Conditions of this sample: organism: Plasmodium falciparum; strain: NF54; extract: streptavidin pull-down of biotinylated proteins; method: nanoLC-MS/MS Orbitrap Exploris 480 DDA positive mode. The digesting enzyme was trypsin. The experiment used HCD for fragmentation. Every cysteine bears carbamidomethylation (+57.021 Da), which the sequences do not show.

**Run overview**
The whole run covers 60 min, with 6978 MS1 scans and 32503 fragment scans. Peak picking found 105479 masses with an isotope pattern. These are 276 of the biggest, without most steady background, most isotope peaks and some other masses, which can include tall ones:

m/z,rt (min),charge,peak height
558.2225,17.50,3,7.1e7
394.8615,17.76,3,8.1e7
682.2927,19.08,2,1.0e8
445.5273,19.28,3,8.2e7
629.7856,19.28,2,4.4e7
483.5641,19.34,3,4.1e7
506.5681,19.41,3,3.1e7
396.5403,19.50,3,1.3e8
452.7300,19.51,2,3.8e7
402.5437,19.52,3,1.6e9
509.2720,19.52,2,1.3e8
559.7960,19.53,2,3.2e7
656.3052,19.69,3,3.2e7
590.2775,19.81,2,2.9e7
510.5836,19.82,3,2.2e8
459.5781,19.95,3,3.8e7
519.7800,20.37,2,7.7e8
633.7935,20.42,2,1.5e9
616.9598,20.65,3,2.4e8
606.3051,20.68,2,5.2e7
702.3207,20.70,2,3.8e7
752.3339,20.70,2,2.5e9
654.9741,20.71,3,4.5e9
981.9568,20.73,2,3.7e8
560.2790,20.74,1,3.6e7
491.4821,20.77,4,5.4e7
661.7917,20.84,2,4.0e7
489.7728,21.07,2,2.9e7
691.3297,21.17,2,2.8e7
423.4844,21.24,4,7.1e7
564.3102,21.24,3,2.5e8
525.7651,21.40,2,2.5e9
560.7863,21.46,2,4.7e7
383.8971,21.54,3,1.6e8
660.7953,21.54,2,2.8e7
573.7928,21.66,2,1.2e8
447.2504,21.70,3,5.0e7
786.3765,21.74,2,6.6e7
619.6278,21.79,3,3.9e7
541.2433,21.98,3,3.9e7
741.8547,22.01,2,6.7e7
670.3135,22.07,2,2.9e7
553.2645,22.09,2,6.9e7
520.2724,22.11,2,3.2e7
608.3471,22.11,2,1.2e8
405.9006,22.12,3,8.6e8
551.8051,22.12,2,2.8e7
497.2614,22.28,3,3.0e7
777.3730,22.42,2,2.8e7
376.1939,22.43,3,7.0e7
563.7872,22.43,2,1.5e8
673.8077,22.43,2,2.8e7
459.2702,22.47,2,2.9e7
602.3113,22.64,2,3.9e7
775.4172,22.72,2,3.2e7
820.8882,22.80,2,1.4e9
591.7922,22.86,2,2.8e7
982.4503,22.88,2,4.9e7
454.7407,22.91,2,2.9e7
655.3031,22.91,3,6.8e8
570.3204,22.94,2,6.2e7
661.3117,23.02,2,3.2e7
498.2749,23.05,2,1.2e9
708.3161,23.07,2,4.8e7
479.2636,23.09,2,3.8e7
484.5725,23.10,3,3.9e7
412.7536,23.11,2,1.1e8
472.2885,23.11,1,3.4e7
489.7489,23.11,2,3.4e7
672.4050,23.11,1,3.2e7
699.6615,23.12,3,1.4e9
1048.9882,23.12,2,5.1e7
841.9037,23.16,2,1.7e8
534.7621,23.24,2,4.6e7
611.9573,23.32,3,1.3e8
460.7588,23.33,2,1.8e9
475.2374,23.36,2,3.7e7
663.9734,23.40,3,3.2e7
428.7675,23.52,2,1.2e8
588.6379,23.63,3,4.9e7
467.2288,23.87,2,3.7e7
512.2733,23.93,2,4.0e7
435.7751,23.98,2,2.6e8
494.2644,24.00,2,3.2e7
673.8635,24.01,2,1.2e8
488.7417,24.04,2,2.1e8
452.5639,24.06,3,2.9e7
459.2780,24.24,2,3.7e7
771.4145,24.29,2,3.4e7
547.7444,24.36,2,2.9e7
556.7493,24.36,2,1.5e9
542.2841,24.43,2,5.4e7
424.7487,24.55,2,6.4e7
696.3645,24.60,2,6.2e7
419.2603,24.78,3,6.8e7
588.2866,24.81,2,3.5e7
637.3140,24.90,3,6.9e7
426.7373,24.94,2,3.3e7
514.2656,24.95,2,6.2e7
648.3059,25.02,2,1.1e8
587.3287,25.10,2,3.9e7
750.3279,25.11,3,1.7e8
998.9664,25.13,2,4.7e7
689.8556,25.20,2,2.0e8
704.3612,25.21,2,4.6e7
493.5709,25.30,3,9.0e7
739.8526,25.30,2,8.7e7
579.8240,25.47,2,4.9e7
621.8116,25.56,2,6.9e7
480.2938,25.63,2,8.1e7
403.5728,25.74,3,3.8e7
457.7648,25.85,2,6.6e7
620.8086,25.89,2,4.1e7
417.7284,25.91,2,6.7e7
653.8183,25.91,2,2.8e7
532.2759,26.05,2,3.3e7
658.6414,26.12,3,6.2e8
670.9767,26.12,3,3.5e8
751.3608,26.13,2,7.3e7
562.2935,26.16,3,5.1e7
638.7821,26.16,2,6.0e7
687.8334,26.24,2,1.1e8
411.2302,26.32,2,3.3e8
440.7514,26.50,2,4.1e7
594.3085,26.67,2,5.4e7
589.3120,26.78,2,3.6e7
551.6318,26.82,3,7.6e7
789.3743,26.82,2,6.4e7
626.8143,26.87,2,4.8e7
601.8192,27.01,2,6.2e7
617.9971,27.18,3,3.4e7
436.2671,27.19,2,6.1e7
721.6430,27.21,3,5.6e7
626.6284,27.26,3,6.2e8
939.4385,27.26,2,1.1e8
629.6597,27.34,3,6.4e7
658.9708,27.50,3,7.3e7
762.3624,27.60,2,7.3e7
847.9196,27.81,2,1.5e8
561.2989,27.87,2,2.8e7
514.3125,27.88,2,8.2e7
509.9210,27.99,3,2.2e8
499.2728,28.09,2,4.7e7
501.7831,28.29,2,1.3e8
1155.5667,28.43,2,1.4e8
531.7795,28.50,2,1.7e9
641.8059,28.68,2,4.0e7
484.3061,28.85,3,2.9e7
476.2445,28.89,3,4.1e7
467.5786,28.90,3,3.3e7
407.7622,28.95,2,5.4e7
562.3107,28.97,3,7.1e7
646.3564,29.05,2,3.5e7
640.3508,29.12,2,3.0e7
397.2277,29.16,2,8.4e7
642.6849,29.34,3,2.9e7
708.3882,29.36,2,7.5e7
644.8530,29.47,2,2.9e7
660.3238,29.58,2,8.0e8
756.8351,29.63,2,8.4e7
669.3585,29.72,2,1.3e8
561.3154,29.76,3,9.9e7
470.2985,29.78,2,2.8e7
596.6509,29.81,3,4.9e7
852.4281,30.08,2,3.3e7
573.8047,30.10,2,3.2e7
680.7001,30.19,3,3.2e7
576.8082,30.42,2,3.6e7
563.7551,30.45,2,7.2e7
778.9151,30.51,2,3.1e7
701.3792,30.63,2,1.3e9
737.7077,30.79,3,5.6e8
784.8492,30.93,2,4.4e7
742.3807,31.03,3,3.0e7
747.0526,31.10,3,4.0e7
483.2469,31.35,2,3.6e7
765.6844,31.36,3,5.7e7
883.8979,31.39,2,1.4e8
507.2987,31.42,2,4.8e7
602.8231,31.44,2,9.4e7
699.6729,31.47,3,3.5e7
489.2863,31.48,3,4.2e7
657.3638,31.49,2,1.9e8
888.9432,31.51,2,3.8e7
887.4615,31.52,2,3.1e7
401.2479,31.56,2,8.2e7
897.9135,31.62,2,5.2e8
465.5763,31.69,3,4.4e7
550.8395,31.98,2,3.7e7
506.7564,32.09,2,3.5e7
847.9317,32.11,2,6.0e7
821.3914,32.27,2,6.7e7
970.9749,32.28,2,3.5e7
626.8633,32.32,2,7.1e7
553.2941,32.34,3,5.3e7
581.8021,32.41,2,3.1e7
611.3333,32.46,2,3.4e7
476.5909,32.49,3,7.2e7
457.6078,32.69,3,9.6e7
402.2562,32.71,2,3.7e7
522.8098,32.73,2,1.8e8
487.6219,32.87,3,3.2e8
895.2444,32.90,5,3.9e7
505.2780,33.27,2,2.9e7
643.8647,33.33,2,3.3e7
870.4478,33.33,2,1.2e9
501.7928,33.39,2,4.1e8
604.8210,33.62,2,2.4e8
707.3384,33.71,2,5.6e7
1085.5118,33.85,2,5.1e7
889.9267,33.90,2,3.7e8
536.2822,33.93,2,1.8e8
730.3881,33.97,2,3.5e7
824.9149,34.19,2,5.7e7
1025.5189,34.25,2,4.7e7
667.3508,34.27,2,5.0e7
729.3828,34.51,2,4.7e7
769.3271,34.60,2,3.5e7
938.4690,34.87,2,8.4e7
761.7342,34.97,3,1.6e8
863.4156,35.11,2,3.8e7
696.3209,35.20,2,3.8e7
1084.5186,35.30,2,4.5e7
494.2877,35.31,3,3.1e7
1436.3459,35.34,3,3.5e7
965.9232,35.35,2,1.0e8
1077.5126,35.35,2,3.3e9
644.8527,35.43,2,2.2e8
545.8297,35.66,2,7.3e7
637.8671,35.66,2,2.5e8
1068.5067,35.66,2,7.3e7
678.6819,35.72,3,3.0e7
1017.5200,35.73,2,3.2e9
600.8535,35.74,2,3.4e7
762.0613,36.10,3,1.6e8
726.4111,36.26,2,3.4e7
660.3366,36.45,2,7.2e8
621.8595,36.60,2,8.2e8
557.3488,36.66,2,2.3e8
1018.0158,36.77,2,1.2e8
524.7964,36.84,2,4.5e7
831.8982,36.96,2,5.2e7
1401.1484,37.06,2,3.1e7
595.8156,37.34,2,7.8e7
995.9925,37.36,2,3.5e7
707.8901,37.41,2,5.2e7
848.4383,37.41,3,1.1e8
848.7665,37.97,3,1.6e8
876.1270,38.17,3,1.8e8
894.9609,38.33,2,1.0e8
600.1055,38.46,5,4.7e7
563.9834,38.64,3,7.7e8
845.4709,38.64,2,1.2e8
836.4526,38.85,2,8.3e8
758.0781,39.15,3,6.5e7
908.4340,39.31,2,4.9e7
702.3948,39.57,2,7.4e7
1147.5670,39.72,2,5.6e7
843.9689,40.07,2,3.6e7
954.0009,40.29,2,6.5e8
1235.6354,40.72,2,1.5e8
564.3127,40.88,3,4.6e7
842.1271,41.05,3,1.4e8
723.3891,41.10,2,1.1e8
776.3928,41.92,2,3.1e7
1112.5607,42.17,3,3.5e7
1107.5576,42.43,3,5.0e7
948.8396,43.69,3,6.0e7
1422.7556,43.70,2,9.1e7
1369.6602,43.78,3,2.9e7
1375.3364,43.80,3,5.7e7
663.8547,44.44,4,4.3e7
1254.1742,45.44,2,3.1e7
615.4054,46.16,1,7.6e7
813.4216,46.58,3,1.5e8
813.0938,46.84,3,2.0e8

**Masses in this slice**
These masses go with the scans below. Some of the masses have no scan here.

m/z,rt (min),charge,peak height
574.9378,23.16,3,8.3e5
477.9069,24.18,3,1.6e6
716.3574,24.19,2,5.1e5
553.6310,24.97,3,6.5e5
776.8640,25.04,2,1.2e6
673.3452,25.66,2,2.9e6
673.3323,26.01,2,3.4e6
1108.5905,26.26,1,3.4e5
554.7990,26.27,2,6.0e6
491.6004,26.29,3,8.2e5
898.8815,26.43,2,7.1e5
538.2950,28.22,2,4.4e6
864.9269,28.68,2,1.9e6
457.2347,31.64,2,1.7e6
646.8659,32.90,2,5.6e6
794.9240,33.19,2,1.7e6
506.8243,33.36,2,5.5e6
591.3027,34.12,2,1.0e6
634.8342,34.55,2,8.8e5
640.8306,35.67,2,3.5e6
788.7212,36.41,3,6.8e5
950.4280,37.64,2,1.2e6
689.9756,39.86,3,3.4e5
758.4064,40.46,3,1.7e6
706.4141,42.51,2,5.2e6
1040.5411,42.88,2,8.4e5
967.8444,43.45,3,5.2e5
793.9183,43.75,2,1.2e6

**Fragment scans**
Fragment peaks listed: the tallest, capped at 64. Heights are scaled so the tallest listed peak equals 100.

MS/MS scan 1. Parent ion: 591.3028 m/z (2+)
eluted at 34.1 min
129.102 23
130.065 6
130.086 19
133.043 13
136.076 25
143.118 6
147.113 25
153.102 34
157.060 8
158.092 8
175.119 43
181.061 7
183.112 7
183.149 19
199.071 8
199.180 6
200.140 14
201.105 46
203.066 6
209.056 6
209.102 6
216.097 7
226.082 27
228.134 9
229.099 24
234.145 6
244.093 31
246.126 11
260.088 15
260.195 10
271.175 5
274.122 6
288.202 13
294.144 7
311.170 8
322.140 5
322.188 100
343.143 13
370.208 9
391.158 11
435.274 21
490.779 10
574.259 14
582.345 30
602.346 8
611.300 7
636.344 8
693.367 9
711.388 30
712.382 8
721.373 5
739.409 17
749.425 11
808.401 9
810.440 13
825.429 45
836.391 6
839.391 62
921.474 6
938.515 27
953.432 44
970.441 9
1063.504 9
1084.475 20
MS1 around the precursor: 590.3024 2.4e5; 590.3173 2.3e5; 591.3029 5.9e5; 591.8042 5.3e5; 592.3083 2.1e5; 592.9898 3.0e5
Top hit: ENLNEFFLR (confidence 99%)
Fragment assignments:
158.092,y1-NH3+
175.119,y1+
216.097,a2+
226.082,b2-H2O+
244.093,b2+
271.175,y2-NH3+
288.202,y2+
435.274,y3+
582.345,y4+
693.367,y5-H2O+
711.388,y5+
808.401,y6-NH3+
825.429,y6+
921.474,y7-NH3+
938.515,y7+

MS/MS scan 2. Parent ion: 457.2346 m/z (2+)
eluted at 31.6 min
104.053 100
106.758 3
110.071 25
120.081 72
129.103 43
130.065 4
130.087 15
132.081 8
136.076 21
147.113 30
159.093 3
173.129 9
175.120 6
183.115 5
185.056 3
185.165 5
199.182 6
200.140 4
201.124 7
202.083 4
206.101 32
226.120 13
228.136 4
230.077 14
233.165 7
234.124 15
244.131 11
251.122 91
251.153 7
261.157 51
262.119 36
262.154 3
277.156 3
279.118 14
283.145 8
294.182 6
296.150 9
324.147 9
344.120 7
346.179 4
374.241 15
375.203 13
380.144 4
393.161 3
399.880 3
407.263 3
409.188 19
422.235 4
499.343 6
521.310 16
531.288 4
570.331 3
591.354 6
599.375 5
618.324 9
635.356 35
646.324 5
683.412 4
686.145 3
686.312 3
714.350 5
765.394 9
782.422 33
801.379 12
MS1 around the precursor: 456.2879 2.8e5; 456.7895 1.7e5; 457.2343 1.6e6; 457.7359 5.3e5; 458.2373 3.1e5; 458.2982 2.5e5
Top hit: MFNFLNK (confidence 99%)
Fragment assignments:
104.053,Imm-M
120.081,Imm-F
129.103,y1-H2O+
130.087,y1-NH3+
147.113,y1+
200.140,LN-CO internal
228.136,LN internal
234.124,FN-CO internal
244.131,y2-NH3+
251.122,a2+
261.157,y2+
262.119,FN internal
279.118,b2+
374.241,y3+
375.203,NFL internal
393.161,b3+
409.188,FNF internal
521.310,y4+
618.324,y5-NH3+
635.356,y5+
765.394,y6-NH3+
782.422,y6+

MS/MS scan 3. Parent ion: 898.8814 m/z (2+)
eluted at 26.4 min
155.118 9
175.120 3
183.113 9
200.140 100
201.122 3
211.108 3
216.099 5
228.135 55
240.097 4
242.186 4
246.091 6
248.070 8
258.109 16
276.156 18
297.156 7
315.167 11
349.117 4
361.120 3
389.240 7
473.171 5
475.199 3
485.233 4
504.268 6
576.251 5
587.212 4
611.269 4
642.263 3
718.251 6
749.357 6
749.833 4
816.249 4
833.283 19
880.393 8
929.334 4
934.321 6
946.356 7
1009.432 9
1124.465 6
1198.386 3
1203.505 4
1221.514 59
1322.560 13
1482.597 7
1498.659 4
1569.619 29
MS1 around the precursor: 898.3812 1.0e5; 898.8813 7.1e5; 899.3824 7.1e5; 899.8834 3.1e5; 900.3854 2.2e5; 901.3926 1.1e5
Top hit: NISCTPDEMNMDIKE (confidence 99%)
Fragment assignments:
183.113,IS-H2O internal
200.140,a2+
201.122,IS internal
211.108,b2-NH3+
228.135,b2+
242.186,IK internal
246.091,MN internal
248.070,SC internal
276.156,y2+
297.156,b3-H2O+
315.167,b3+
349.117,SCT internal
361.120,NMD internal
389.240,y3+
473.171,PDEM internal
475.199,b4+
504.268,y4+
576.251,b5+
587.212,PDEMN internal
611.269,y10++
718.251,PDEMNM internal
749.357,y6+
880.393,y7+
1009.432,y8+
1124.465,y9+
1203.505,y10-H2O+
1221.514,y10+
1322.560,y11+
1482.597,y12+
1569.619,y13+

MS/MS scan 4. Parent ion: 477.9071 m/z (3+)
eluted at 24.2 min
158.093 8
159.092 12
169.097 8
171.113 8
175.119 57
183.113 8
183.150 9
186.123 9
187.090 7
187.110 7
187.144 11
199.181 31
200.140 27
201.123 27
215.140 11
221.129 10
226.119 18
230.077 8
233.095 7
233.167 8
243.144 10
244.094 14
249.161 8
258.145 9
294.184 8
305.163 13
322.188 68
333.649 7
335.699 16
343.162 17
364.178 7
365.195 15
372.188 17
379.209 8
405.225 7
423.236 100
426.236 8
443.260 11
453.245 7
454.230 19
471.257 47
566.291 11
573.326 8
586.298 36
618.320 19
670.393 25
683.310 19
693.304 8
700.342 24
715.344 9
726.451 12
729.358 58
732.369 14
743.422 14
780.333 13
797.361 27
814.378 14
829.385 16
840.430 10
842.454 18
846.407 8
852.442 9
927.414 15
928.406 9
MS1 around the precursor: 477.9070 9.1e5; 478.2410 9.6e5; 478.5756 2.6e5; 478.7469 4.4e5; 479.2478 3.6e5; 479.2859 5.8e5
Top hit: KNEVFNNYTFR (confidence 99%)
Fragment assignments:
158.093,y1-NH3+
175.119,y1+
226.119,b2-NH3+
243.144,b2+
244.094,NE internal
305.163,y2-NH3+
322.188,y2+
343.162,NEV internal
372.188,b3+
405.225,y3-H2O+
423.236,y3+
443.260,a4+
453.245,b4-H2O+
454.230,b4-NH3+
471.257,b4+
586.298,y4+
618.320,b5+
683.310,y5-NH3+
700.342,y5+
715.344,b6-NH3+
732.369,b6+
797.361,y6-NH3+
814.378,y6+
829.385,b7-NH3+
846.407,b7+

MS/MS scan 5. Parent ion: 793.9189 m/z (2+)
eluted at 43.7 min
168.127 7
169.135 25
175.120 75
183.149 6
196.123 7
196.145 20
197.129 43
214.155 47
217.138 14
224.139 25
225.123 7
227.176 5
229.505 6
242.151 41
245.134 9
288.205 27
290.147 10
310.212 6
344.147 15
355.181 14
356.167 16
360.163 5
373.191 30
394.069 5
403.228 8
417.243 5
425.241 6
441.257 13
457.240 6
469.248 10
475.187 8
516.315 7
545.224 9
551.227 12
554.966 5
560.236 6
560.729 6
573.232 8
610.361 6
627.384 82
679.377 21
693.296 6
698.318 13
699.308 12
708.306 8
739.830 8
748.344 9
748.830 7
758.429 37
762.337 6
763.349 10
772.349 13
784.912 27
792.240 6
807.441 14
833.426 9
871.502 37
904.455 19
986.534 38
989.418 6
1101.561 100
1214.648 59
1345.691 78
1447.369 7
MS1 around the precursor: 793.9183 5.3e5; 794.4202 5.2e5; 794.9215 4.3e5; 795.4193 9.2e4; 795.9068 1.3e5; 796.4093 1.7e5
Top hit: QLMIDDLMPIELR (confidence 99%)
Fragment assignments:
175.120,y1+
214.155,a2+
217.138,LM-CO internal
224.139,b2-H2O+
225.123,b2-NH3+
242.151,b2+
245.134,LM internal
288.205,y2+
344.147,IDD internal
355.181,b3-H2O+
356.167,b3-NH3+
360.163,MID internal
373.191,b3+
417.243,y3+
469.248,b4-NH3+
475.187,MIDD internal
610.361,y5-NH3+
627.384,y5+
698.318,b6-H2O+
699.308,b6-NH3+
758.429,y6+
784.912,precursor-H2O++
871.502,y7+
986.534,y8+
1101.561,y9+
1214.648,y10+
1345.691,y11+

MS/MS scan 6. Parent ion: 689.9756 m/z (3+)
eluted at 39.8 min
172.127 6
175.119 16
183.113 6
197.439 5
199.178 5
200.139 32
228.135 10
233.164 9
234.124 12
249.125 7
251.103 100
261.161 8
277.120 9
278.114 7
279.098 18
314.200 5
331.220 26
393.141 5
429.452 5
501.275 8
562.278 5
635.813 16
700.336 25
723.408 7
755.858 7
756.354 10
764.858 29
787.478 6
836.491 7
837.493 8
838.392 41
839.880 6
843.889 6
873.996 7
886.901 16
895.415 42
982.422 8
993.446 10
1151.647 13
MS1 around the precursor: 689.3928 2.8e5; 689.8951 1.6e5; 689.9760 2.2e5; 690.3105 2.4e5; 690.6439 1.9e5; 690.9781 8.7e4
Top hit: DYNFEEFINSFESDRR (confidence 99%)
Fragment assignments:
175.119,y1+
200.139,IN-CO internal
228.135,IN internal
233.164,FI-CO internal
249.125,FE-CO internal
251.103,a2+
261.161,FI internal
277.120,FE internal
278.114,YN internal
279.098,b2+
331.220,y2+
393.141,b3+
562.278,y9++
635.813,y10++
700.336,y11++
755.858,y12-H2O++
756.354,y12-H2O++ 13C
764.858,y12++
838.392,y13++
886.901,y14-NH3++
895.415,y14++
993.446,y8-NH3+

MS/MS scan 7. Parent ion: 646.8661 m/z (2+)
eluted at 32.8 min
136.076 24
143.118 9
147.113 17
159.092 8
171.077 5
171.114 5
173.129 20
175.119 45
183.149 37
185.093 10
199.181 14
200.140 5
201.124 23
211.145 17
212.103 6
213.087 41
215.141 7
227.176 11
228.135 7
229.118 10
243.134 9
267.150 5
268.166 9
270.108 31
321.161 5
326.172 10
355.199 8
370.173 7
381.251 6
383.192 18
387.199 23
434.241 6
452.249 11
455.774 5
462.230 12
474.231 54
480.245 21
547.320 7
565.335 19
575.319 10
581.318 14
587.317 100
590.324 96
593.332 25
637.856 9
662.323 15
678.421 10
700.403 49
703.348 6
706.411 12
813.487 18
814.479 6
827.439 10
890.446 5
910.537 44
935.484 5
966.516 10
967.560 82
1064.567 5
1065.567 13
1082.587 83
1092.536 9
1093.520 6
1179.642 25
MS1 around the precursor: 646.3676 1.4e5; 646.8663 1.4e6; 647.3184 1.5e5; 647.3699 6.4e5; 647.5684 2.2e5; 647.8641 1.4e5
Top hit: LPDGPLILSPDR (confidence 99%)
Fragment assignments:
173.129,LS-CO internal
175.119,y1+
183.149,a2+
185.093,SP internal
199.181,LI-CO internal
201.124,LS internal
211.145,b2+
213.087,PD internal
227.176,LI internal
268.166,GPL internal
270.108,PDG internal
326.172,b3+
355.199,a4+
370.173,y3-NH3+
381.251,GPLI internal
383.192,b4+
387.199,y3+
452.249,a5+
455.774,y8++
474.231,y4+
480.245,b5+
565.335,a6+
575.319,b6-H2O+
581.318,y11-H2O++
587.317,y5+
590.324,y11++
593.332,b6+
637.856,precursor-H2O++
678.421,a7+
700.403,y6+
706.411,b7+
813.487,y7+
910.537,y8+
967.560,y9+
1064.567,y10-H2O+
1065.567,y10-NH3+
1082.587,y10+
1179.642,y11+

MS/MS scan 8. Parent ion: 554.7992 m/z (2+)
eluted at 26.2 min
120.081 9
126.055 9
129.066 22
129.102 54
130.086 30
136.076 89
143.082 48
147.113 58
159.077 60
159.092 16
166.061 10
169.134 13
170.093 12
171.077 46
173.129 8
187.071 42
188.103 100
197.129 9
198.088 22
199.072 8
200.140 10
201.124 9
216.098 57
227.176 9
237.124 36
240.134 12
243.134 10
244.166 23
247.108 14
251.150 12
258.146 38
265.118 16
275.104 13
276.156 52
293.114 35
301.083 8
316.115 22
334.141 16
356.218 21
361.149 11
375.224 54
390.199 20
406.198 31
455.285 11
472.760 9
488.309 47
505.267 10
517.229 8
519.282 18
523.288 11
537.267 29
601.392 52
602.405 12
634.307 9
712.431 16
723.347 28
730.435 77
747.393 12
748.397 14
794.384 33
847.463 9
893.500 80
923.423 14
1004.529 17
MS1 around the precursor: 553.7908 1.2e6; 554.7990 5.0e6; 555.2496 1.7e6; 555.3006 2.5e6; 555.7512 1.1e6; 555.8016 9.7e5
Top hit: NTYEILVEK (confidence 99%)
Fragment assignments:
129.102,y1-H2O+
130.086,y1-NH3+
136.076,Imm-Y
147.113,y1+
188.103,a2+
198.088,b2-H2O+
199.072,b2-NH3+
216.098,b2+
227.176,IL internal
237.124,TY-CO internal
243.134,EI internal
247.108,TY-H2O internal
258.146,y2-H2O+
265.118,TY internal
275.104,YE-H2O internal
276.156,y2+
293.114,YE internal
356.218,EIL internal
361.149,b3-H2O+
375.224,y3+
406.198,YEI internal
455.285,EILV internal
488.309,y4+
519.282,YEIL internal
601.392,y5+
712.431,y6-H2O+
730.435,y6+
893.500,y7+

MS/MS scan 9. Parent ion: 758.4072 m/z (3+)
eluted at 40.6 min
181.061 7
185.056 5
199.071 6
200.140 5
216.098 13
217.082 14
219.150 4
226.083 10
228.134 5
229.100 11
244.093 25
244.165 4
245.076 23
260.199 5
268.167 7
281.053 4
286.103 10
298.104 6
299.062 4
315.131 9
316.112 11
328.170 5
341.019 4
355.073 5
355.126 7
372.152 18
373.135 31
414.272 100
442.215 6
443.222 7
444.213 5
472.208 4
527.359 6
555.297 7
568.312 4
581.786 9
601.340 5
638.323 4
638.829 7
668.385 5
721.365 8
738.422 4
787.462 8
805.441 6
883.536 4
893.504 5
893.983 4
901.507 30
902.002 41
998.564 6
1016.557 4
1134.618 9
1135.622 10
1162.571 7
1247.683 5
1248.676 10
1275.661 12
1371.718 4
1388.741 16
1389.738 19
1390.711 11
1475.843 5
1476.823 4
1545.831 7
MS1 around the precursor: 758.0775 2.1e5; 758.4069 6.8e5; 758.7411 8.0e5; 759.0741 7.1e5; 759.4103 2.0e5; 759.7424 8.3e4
Top hit: NEAGVPMVNLLHN(deam)ENIIPGIK (confidence 90%); NEAGVPMVNLLHNEN(deam)IIPGIK (confidence 5%)
The peaks do not settle the modification site.
Fragment assignments, taking the likeliest candidate:
200.140,NL-CO internal
216.098,a2+
226.083,b2-H2O+
228.134,NL internal
229.100,PM internal
244.093,b2+
260.199,y2+
268.167,IPG internal
298.104,b3-NH3+
315.131,b3+
328.170,VPM internal
355.126,b4-NH3+
372.152,b4+
414.272,y4+
442.215,PMVN internal
472.208,N(deam)ENI internal
527.359,y5+
555.297,PMVNL internal
568.312,y10++
638.323,b12++
668.385,PMVNLL internal
738.422,y13++
883.536,y8+
893.504,y16-NH3++
902.002,y16++
998.564,y9+
1135.622,y10+
1248.676,y11+
1275.661,b12+
1390.711,b13+
1475.843,y13+

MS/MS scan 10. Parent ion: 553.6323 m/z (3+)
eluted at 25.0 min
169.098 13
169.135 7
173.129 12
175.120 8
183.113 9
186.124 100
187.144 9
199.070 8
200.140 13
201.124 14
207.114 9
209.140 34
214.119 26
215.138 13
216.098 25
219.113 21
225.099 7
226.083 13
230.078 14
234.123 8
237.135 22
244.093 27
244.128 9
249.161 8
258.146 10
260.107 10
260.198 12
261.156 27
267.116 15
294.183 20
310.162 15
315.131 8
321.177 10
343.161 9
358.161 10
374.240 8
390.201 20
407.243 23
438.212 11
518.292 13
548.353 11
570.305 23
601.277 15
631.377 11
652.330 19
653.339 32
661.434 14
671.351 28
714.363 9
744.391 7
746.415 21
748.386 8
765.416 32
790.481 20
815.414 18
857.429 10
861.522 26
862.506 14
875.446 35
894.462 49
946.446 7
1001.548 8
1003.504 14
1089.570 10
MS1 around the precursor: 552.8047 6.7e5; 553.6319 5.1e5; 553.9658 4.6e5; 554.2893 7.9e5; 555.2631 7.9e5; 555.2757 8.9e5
Top hit: HVGIYTIEDIKNEK (confidence 99%)
Fragment assignments:
209.140,a2+
237.135,b2+
258.146,y2-H2O+
358.161,IED internal
390.201,y3+
407.243,b4+
518.292,y4+
570.305,b5+
631.377,y5+
653.339,b6-H2O+
671.351,b6+
746.415,y6+
748.386,b13-NH3++
857.429,y7-H2O+
875.446,y7+
1089.570,y9+
Probably mixed in: NVELDYINK (2+), giving b2+ 214.119, y2+ 261.156, b3+ 343.161, y3+ 374.240, y5+ 652.330, y6+ 765.416, y7+ 894.462

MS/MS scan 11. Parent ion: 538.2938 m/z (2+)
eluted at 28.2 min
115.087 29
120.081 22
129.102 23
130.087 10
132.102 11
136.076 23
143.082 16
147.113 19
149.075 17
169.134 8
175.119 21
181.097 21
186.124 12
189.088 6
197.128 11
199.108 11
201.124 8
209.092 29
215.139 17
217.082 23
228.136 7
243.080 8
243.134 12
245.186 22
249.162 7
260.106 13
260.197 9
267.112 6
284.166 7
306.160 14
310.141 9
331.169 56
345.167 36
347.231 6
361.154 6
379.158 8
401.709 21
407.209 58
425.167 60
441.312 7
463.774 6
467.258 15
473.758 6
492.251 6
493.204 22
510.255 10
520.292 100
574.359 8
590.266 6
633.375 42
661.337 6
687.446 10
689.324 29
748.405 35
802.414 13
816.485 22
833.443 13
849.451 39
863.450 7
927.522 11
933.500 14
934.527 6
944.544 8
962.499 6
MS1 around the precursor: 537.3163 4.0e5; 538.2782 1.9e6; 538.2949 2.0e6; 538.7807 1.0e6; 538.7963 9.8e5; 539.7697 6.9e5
Top hit: MQEINLSIK (confidence 90%)
Fragment assignments:
129.102,y1-H2O+
130.087,y1-NH3+
147.113,y1+
243.080,b2-NH3+
260.106,b2+
260.197,y2+
347.231,y3+
361.154,a3+
463.774,y8-H2O++
574.359,y5+
687.446,y6+
816.485,y7+
927.522,y8-NH3+
944.544,y8+
Probably mixed in: EPTDILTMR (2+), giving y1+ 175.119, y2+ 306.160, y3+ 407.209, y4+ 520.292, y5+ 633.375, y6+ 748.405, y7+ 849.451

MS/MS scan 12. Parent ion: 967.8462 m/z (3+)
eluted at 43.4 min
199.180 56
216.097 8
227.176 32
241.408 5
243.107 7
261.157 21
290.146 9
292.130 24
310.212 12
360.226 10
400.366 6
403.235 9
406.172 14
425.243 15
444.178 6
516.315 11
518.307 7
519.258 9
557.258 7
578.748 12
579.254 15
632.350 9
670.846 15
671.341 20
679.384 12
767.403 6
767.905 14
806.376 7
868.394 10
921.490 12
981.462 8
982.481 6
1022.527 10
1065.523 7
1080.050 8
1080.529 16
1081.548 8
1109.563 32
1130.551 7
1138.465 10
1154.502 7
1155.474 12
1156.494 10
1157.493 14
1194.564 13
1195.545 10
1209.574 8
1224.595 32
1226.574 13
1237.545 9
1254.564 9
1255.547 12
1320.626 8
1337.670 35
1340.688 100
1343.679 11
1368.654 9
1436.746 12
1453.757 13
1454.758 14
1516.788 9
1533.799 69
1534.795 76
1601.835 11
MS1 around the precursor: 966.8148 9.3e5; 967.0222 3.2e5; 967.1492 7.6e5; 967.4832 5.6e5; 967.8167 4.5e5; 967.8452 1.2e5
Top hit: LIYQNIAQEDLFIPLEHDEFLVNK (confidence 90%)
Fragment assignments:
199.180,a2+
227.176,b2+
261.157,y2+
360.226,y3+
406.172,YQN internal
519.258,IYQN internal
557.258,y9-NH3++
632.350,b5+
670.846,y11++
1130.551,y9+
1340.688,y11+
1436.746,y12-NH3+
1453.757,y12+
1454.758,y12+ 13C

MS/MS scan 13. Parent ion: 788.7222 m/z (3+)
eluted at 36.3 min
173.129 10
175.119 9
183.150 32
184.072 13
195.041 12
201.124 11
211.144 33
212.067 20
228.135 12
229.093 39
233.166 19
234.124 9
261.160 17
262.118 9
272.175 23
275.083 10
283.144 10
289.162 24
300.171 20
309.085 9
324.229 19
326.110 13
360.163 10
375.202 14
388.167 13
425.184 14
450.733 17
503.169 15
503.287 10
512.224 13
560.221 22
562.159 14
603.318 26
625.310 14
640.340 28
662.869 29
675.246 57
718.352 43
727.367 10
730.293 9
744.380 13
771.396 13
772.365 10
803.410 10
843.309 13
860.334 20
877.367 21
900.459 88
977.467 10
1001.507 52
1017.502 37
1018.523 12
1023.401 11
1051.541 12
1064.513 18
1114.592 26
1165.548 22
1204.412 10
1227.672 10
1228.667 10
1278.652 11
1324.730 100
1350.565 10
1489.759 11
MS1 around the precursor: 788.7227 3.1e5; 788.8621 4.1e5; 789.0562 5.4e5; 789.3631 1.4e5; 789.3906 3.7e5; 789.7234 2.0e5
Top hit: NNNCLNFYPLLTPYHNIEK (confidence 99%)
Fragment assignments:
183.150,PL-CO internal
211.144,PL internal
212.067,b2-NH3+
228.135,LN internal
229.093,b2+
234.124,NF-CO internal
262.118,NF internal
275.083,NC internal
324.229,PLL internal
326.110,b3-NH3+
375.202,LNF internal
388.167,NCL internal
425.184,NFY internal
450.733,y7++
503.169,b4+
503.287,y4+
512.224,PYHN internal
625.310,PYHNI internal
640.340,y5+
662.869,y11++
730.293,b6+
803.410,y6+
860.334,b7-NH3+
877.367,b7+
900.459,y7+
1001.507,y8+
1023.401,b8-NH3+
1114.592,y9+
1227.672,y10+
1228.667,y10+ 13C
1324.730,y11+

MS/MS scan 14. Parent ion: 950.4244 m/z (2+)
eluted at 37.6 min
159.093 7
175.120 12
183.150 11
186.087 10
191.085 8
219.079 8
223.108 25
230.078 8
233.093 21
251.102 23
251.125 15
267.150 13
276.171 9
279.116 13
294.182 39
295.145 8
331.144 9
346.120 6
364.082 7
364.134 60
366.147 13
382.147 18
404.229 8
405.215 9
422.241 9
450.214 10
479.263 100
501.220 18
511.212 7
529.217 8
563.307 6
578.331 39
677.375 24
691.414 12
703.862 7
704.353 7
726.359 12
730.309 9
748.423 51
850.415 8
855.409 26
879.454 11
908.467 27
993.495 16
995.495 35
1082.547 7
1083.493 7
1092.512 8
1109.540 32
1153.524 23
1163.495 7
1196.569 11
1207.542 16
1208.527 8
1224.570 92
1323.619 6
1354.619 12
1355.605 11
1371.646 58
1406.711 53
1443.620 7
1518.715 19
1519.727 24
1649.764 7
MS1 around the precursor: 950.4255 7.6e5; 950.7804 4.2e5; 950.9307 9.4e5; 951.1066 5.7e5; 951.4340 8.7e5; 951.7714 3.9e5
Top hit: YSMFFDNSCGLVGQFK (confidence 99%)
Fragment assignments:
186.087,GQ internal
191.085,SM-CO internal
219.079,SM internal
223.108,a2+
230.078,DN internal
233.093,b2-H2O+
251.102,b2+
267.150,FF-CO internal
276.171,y2-H2O+
279.116,MF internal
294.182,y2+
295.145,FF internal
331.144,CGL internal
364.134,b3-H2O+
366.147,SMF internal
382.147,b3+
404.229,y3-H2O+
405.215,y3-NH3+
422.241,y3+
479.263,y4+
501.220,a4+
529.217,b4+
578.331,y5+
691.414,y6+
748.423,y7+
908.467,y8+
995.495,y9+
1092.512,y10-NH3+
1109.540,y10+
1207.542,y11-NH3+
1224.570,y11+
1354.619,y12-NH3+
1371.646,y12+
1518.715,y13+
1519.727,y13+ 13C
1649.764,y14+
Probably mixed in: YDKLEDECQISFVACNMAGGFLQR (3+), giving y1+ 175.120, y6+ 677.375, y8+ 879.454, y9+ 993.495, y10+ 1153.524

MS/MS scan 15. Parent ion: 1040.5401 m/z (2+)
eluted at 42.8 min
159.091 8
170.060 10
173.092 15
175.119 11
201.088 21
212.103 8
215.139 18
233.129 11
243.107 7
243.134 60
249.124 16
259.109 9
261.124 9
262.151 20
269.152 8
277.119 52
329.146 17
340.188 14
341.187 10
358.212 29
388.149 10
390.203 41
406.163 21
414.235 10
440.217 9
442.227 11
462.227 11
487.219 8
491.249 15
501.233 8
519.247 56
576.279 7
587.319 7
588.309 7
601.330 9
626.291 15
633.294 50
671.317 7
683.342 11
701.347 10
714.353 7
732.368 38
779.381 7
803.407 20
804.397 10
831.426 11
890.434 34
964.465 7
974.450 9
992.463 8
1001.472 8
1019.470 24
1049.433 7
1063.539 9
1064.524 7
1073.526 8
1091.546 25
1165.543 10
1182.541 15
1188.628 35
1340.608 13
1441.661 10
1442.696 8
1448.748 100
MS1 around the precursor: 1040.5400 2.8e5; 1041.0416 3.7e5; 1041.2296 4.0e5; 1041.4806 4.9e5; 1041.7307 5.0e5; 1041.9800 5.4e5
Top hit: IEFEIPYPELTFSGVPNK (confidence 90%)
Fragment assignments:
215.139,a2+
243.134,b2+
340.188,EIP internal
358.212,y3+
388.149,EFE-H2O internal
390.203,b3+
406.163,EFE internal
487.219,PYPE internal
491.249,a4+
501.233,b4-H2O+
519.247,b4+
588.309,PELTF internal
601.330,y6+
1188.628,y11+
1448.748,y13+

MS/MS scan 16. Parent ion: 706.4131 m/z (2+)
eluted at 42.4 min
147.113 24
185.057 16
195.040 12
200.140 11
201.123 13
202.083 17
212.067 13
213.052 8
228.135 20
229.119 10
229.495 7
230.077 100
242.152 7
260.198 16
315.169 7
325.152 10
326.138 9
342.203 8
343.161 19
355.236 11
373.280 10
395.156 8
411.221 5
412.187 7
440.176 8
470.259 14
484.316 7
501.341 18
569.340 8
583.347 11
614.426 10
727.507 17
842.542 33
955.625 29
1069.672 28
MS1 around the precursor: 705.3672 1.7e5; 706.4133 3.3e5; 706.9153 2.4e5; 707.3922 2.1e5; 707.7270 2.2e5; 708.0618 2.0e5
Top hit: DNLNLDLIQIIK (confidence 99%)
Fragment assignments:
147.113,y1+
200.140,NL-CO internal
201.123,LD-CO internal
202.083,a2+
212.067,b2-H2O+
213.052,b2-NH3+
228.135,NL internal
229.119,LD internal
230.077,b2+
242.152,IQ internal
260.198,y2+
315.169,a3+
325.152,b3-H2O+
326.138,b3-NH3+
342.203,LDL internal
343.161,b3+
355.236,LIQ internal
373.280,y3+
440.176,b4-NH3+
470.259,DLIQ internal
484.316,y4-NH3+
501.341,y4+
614.426,y5+
727.507,y6+
842.542,y7+
955.625,y8+
1069.672,y9+

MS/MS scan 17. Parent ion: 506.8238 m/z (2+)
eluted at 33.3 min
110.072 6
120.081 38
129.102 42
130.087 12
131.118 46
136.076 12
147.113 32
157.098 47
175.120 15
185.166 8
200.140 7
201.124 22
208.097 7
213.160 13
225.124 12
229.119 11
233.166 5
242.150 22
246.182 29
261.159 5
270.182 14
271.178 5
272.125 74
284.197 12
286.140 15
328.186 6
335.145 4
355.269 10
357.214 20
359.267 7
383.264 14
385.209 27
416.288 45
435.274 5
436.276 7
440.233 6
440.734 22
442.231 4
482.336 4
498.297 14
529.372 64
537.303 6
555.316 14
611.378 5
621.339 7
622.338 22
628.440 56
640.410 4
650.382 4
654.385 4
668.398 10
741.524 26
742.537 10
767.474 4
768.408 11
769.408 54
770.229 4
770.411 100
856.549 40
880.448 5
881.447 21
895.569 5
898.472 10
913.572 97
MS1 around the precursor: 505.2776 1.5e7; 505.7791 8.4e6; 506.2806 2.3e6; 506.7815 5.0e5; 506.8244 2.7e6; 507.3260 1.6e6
Top hit: VGDLVIGIVK (confidence 99%)
Fragment assignments:
129.102,a2+
130.087,y1-NH3+
147.113,y1+
157.098,b2+
185.166,LV-CO internal
201.124,DL-CO internal
213.160,LV internal
229.119,DL internal
246.182,y2+
270.182,VIG internal
272.125,b3+
284.197,IGI internal
286.140,GDL internal
328.186,DLV internal
357.214,a4+
359.267,y3+
383.264,LVIG internal
385.209,b4+
416.288,y4+
529.372,y5+
628.440,y6+
654.385,b7+
741.524,y7+
767.474,b8+
856.549,y8+
895.569,y9-H2O+
913.572,y9+

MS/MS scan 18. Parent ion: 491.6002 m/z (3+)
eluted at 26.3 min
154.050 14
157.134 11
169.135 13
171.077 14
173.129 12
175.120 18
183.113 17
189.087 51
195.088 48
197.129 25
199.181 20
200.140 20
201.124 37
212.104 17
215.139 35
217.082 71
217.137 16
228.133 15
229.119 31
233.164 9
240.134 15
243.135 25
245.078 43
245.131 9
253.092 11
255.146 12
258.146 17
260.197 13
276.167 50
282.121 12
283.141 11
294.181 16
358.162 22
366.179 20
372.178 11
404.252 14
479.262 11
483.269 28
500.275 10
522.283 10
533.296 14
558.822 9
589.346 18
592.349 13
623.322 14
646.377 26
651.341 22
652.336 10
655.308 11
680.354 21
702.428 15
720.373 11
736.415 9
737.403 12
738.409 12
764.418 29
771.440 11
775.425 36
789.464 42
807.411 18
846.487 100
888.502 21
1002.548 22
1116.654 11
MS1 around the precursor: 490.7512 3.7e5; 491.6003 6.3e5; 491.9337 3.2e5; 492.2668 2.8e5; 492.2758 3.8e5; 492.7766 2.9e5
Top hit: IDELNLELEKEK (confidence 99%)
Fragment assignments:
201.124,a2+
229.119,b2+
258.146,y2-H2O+
358.162,b3+
404.252,y3+
533.296,y4+
646.377,y5+
680.354,y11++
775.425,y6+
888.502,y7+
1002.548,y8+
Probably mixed in: HGSLGFLPR (2+), giving y1+ 175.120, b2+ 195.088, b3+ 282.121, y5+ 589.346, y6+ 702.428, y7+ 789.464, y8+ 846.487

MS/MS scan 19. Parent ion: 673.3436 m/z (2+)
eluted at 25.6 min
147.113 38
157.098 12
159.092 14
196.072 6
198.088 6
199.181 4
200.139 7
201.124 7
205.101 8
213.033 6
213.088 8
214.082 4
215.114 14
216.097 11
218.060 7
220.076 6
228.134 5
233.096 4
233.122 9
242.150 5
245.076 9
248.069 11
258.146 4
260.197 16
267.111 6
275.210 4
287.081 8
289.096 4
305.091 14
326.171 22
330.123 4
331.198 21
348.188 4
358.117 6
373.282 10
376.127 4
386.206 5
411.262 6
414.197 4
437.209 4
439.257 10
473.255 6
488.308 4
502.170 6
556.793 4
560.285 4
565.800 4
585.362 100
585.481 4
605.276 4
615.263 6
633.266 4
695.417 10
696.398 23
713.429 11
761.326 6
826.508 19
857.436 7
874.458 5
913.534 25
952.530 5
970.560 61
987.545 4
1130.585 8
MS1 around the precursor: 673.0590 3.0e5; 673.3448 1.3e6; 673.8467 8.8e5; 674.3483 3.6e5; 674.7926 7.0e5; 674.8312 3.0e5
Top hit: AGSCGSLQPDLIK (confidence 99%)
Fragment assignments:
147.113,y1+
198.088,b3-H2O+
201.124,SL internal
213.088,PD internal
216.097,b3+
218.060,CG internal
220.076,SC-CO internal
242.150,LQ internal
248.069,SC internal
258.146,GSL internal
260.197,y2+
287.081,GSC-H2O internal
305.091,GSC internal
326.171,PDL internal
358.117,b4-H2O+
373.282,y3+
376.127,b4+
386.206,GSLQ internal
439.257,PDLI internal
488.308,y4+
502.170,b6-H2O+
556.793,y10-H2O++
565.800,y10++
585.362,y5+
605.276,a7+
615.263,b7-H2O+
633.266,b7+
695.417,y6-H2O+
696.398,y6-NH3+
713.429,y6+
761.326,b8+
826.508,y7+
913.534,y8+
970.560,y9+
1130.585,y10+

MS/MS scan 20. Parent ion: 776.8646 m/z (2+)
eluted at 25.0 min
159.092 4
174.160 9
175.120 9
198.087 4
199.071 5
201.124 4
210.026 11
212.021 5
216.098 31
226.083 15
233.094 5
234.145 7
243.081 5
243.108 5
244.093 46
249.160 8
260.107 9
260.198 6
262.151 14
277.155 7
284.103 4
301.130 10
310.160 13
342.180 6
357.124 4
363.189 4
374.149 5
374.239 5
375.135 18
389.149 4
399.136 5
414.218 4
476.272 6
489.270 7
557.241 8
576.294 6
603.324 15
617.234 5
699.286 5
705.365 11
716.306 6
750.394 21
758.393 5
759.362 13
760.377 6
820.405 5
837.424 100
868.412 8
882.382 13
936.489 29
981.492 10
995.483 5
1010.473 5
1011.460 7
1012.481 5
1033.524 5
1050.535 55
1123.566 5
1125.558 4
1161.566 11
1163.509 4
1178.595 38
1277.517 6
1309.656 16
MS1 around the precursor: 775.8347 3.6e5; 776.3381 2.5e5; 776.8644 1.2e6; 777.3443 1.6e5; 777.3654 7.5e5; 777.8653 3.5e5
Top hit: NEMQNVSFNNISR (confidence 99%)
Fragment assignments:
175.120,y1+
201.124,IS internal
216.098,a2+
226.083,b2-H2O+
243.108,QN internal
244.093,b2+
260.107,MQ internal
262.151,y2+
342.180,QNV internal
357.124,b3-H2O+
374.149,MQN internal
375.135,b3+
389.149,EMQ internal
603.324,y5+
617.234,b5+
716.306,b6+
750.394,y6+
820.405,y7-NH3+
837.424,y7+
936.489,y8+
1050.535,y9+
1161.566,y10-NH3+
1178.595,y10+

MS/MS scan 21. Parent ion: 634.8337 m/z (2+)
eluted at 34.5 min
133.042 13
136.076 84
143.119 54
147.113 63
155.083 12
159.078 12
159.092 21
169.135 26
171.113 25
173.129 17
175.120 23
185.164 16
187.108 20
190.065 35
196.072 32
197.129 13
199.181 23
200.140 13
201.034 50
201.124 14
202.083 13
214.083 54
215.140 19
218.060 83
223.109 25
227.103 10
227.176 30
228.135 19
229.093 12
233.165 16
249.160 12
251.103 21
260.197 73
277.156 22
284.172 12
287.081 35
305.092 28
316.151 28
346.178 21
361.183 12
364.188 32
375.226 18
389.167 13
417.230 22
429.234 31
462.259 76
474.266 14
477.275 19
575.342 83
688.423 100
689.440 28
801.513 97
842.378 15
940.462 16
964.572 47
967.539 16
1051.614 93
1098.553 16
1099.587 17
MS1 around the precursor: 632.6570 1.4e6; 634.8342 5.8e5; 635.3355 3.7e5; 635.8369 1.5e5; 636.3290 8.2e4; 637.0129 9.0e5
Top hit: GCSYLLLSDLK (confidence 99%)
Fragment assignments:
133.042,Imm-C(cam)
136.076,Imm-Y
147.113,y1+
173.129,LS-CO internal
190.065,a2+
199.181,LL-CO internal
201.124,LS internal
218.060,b2+
223.109,SY-CO internal
227.176,LL internal
249.160,YL-CO internal
251.103,SY internal
260.197,y2+
277.156,YL internal
287.081,b3-H2O+
305.092,b3+
316.151,LSD internal
346.178,SYL-H2O internal
364.188,SYL internal
375.226,y3+
429.234,LLSD internal
462.259,y4+
477.275,SYLL internal
575.342,y5+
688.423,y6+
801.513,y7+
964.572,y8+
1051.614,y9+

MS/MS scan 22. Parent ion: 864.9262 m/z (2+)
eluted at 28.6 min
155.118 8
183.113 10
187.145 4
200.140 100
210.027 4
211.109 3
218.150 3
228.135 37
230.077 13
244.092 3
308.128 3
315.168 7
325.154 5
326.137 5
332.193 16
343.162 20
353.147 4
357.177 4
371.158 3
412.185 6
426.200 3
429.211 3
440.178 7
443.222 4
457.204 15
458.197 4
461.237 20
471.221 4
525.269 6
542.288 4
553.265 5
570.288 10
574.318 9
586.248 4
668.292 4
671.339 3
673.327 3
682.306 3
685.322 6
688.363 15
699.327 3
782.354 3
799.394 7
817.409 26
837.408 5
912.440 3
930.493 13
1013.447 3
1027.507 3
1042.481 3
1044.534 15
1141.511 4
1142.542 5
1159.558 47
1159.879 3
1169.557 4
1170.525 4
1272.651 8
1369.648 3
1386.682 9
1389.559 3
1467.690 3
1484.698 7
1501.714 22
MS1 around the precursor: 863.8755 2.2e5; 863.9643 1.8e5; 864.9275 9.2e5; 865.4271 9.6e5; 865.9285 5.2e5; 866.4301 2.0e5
Top hit: NIDNIDNIENIENAK (confidence 99%)
Fragment assignments:
200.140,a2+
211.109,b2-NH3+
218.150,y2+
228.135,b2+
230.077,DN internal
244.092,EN internal
315.168,a3+
325.154,b3-H2O+
326.137,b3-NH3+
332.193,y3+
343.162,b3+
357.177,NIE internal
429.211,a4+
440.178,b4-NH3+
443.222,y4-H2O+
457.204,b4+
461.237,y4+
471.221,NIEN internal
553.265,b5-NH3+
570.288,b5+
574.318,y5+
668.292,b6-NH3+
671.339,y6-NH3+
685.322,b6+
688.363,y6+
799.394,y7-H2O+
817.409,y7+
912.440,b8+
930.493,y8+
1027.507,y9-NH3+
1044.534,y9+
1142.542,y10-NH3+
1159.558,y10+
1272.651,y11+
1369.648,y12-NH3+
1386.682,y12+
1484.698,y13-NH3+
1501.714,y13+

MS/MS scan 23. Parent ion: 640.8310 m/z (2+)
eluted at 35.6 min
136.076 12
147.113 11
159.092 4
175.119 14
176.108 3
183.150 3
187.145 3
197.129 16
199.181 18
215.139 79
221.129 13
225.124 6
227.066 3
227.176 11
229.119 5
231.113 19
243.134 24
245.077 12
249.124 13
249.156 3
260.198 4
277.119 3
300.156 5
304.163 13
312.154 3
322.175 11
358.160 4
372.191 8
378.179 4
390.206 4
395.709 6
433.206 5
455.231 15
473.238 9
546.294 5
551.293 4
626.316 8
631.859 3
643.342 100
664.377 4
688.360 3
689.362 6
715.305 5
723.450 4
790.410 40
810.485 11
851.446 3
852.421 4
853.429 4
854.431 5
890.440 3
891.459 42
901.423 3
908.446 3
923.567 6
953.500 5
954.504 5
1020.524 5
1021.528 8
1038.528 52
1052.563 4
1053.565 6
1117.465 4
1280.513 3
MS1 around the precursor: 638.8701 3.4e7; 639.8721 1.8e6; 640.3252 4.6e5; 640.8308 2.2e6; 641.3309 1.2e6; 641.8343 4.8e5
Top hit: EIFTFPIEER (confidence 99%)
Fragment assignments:
175.119,y1+
215.139,a2+
221.129,FT-CO internal
225.124,b2-H2O+
231.113,FT-H2O internal
243.134,b2+
249.124,FT internal
304.163,y2+
322.175,y5++
372.191,b3-H2O+
390.206,b3+
395.709,y6++
433.206,y3+
473.238,b4-H2O+
546.294,y4+
626.316,y5-NH3+
643.342,y5+
790.410,y6+
891.459,y7+
1020.524,y8-H2O+
1038.528,y8+

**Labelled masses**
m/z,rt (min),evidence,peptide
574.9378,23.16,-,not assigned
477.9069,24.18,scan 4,KNEVFNNYTFR
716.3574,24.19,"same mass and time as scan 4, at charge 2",KNEVFNNYTFR
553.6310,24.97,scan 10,HVGIYTIEDIKNEK
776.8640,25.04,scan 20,NEMQNVSFNNISR
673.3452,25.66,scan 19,AGSCGSLQPDLIK
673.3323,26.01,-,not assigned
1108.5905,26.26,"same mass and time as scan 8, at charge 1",NTYEILVEK
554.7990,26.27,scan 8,NTYEILVEK
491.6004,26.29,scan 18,IDELNLELEKEK
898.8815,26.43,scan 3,NISCTPDEMNMDIKE
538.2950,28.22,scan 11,MQEINLSIK
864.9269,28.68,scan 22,NIDNIDNIENIENAK
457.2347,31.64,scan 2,MFNFLNK
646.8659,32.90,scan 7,LPDGPLILSPDR
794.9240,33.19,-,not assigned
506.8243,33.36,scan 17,VGDLVIGIVK
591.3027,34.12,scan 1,ENLNEFFLR
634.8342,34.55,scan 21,GCSYLLLSDLK
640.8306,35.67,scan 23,EIFTFPIEER
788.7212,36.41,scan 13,NNNCLNFYPLLTPYHNIEK
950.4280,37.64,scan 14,YSMFFDNSCGLVGQFK
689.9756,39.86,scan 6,DYNFEEFINSFESDRR
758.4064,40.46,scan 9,NEAGVPMVNLLHN(deam)ENIIPGIK (site uncertain)
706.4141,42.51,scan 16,DNLNLDLIQIIK
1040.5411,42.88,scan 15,IEFEIPYPELTFSGVPNK
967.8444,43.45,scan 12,LIYQNIAQEDLFIPLEHDEFLVNK
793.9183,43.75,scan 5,QLMIDDLMPIELR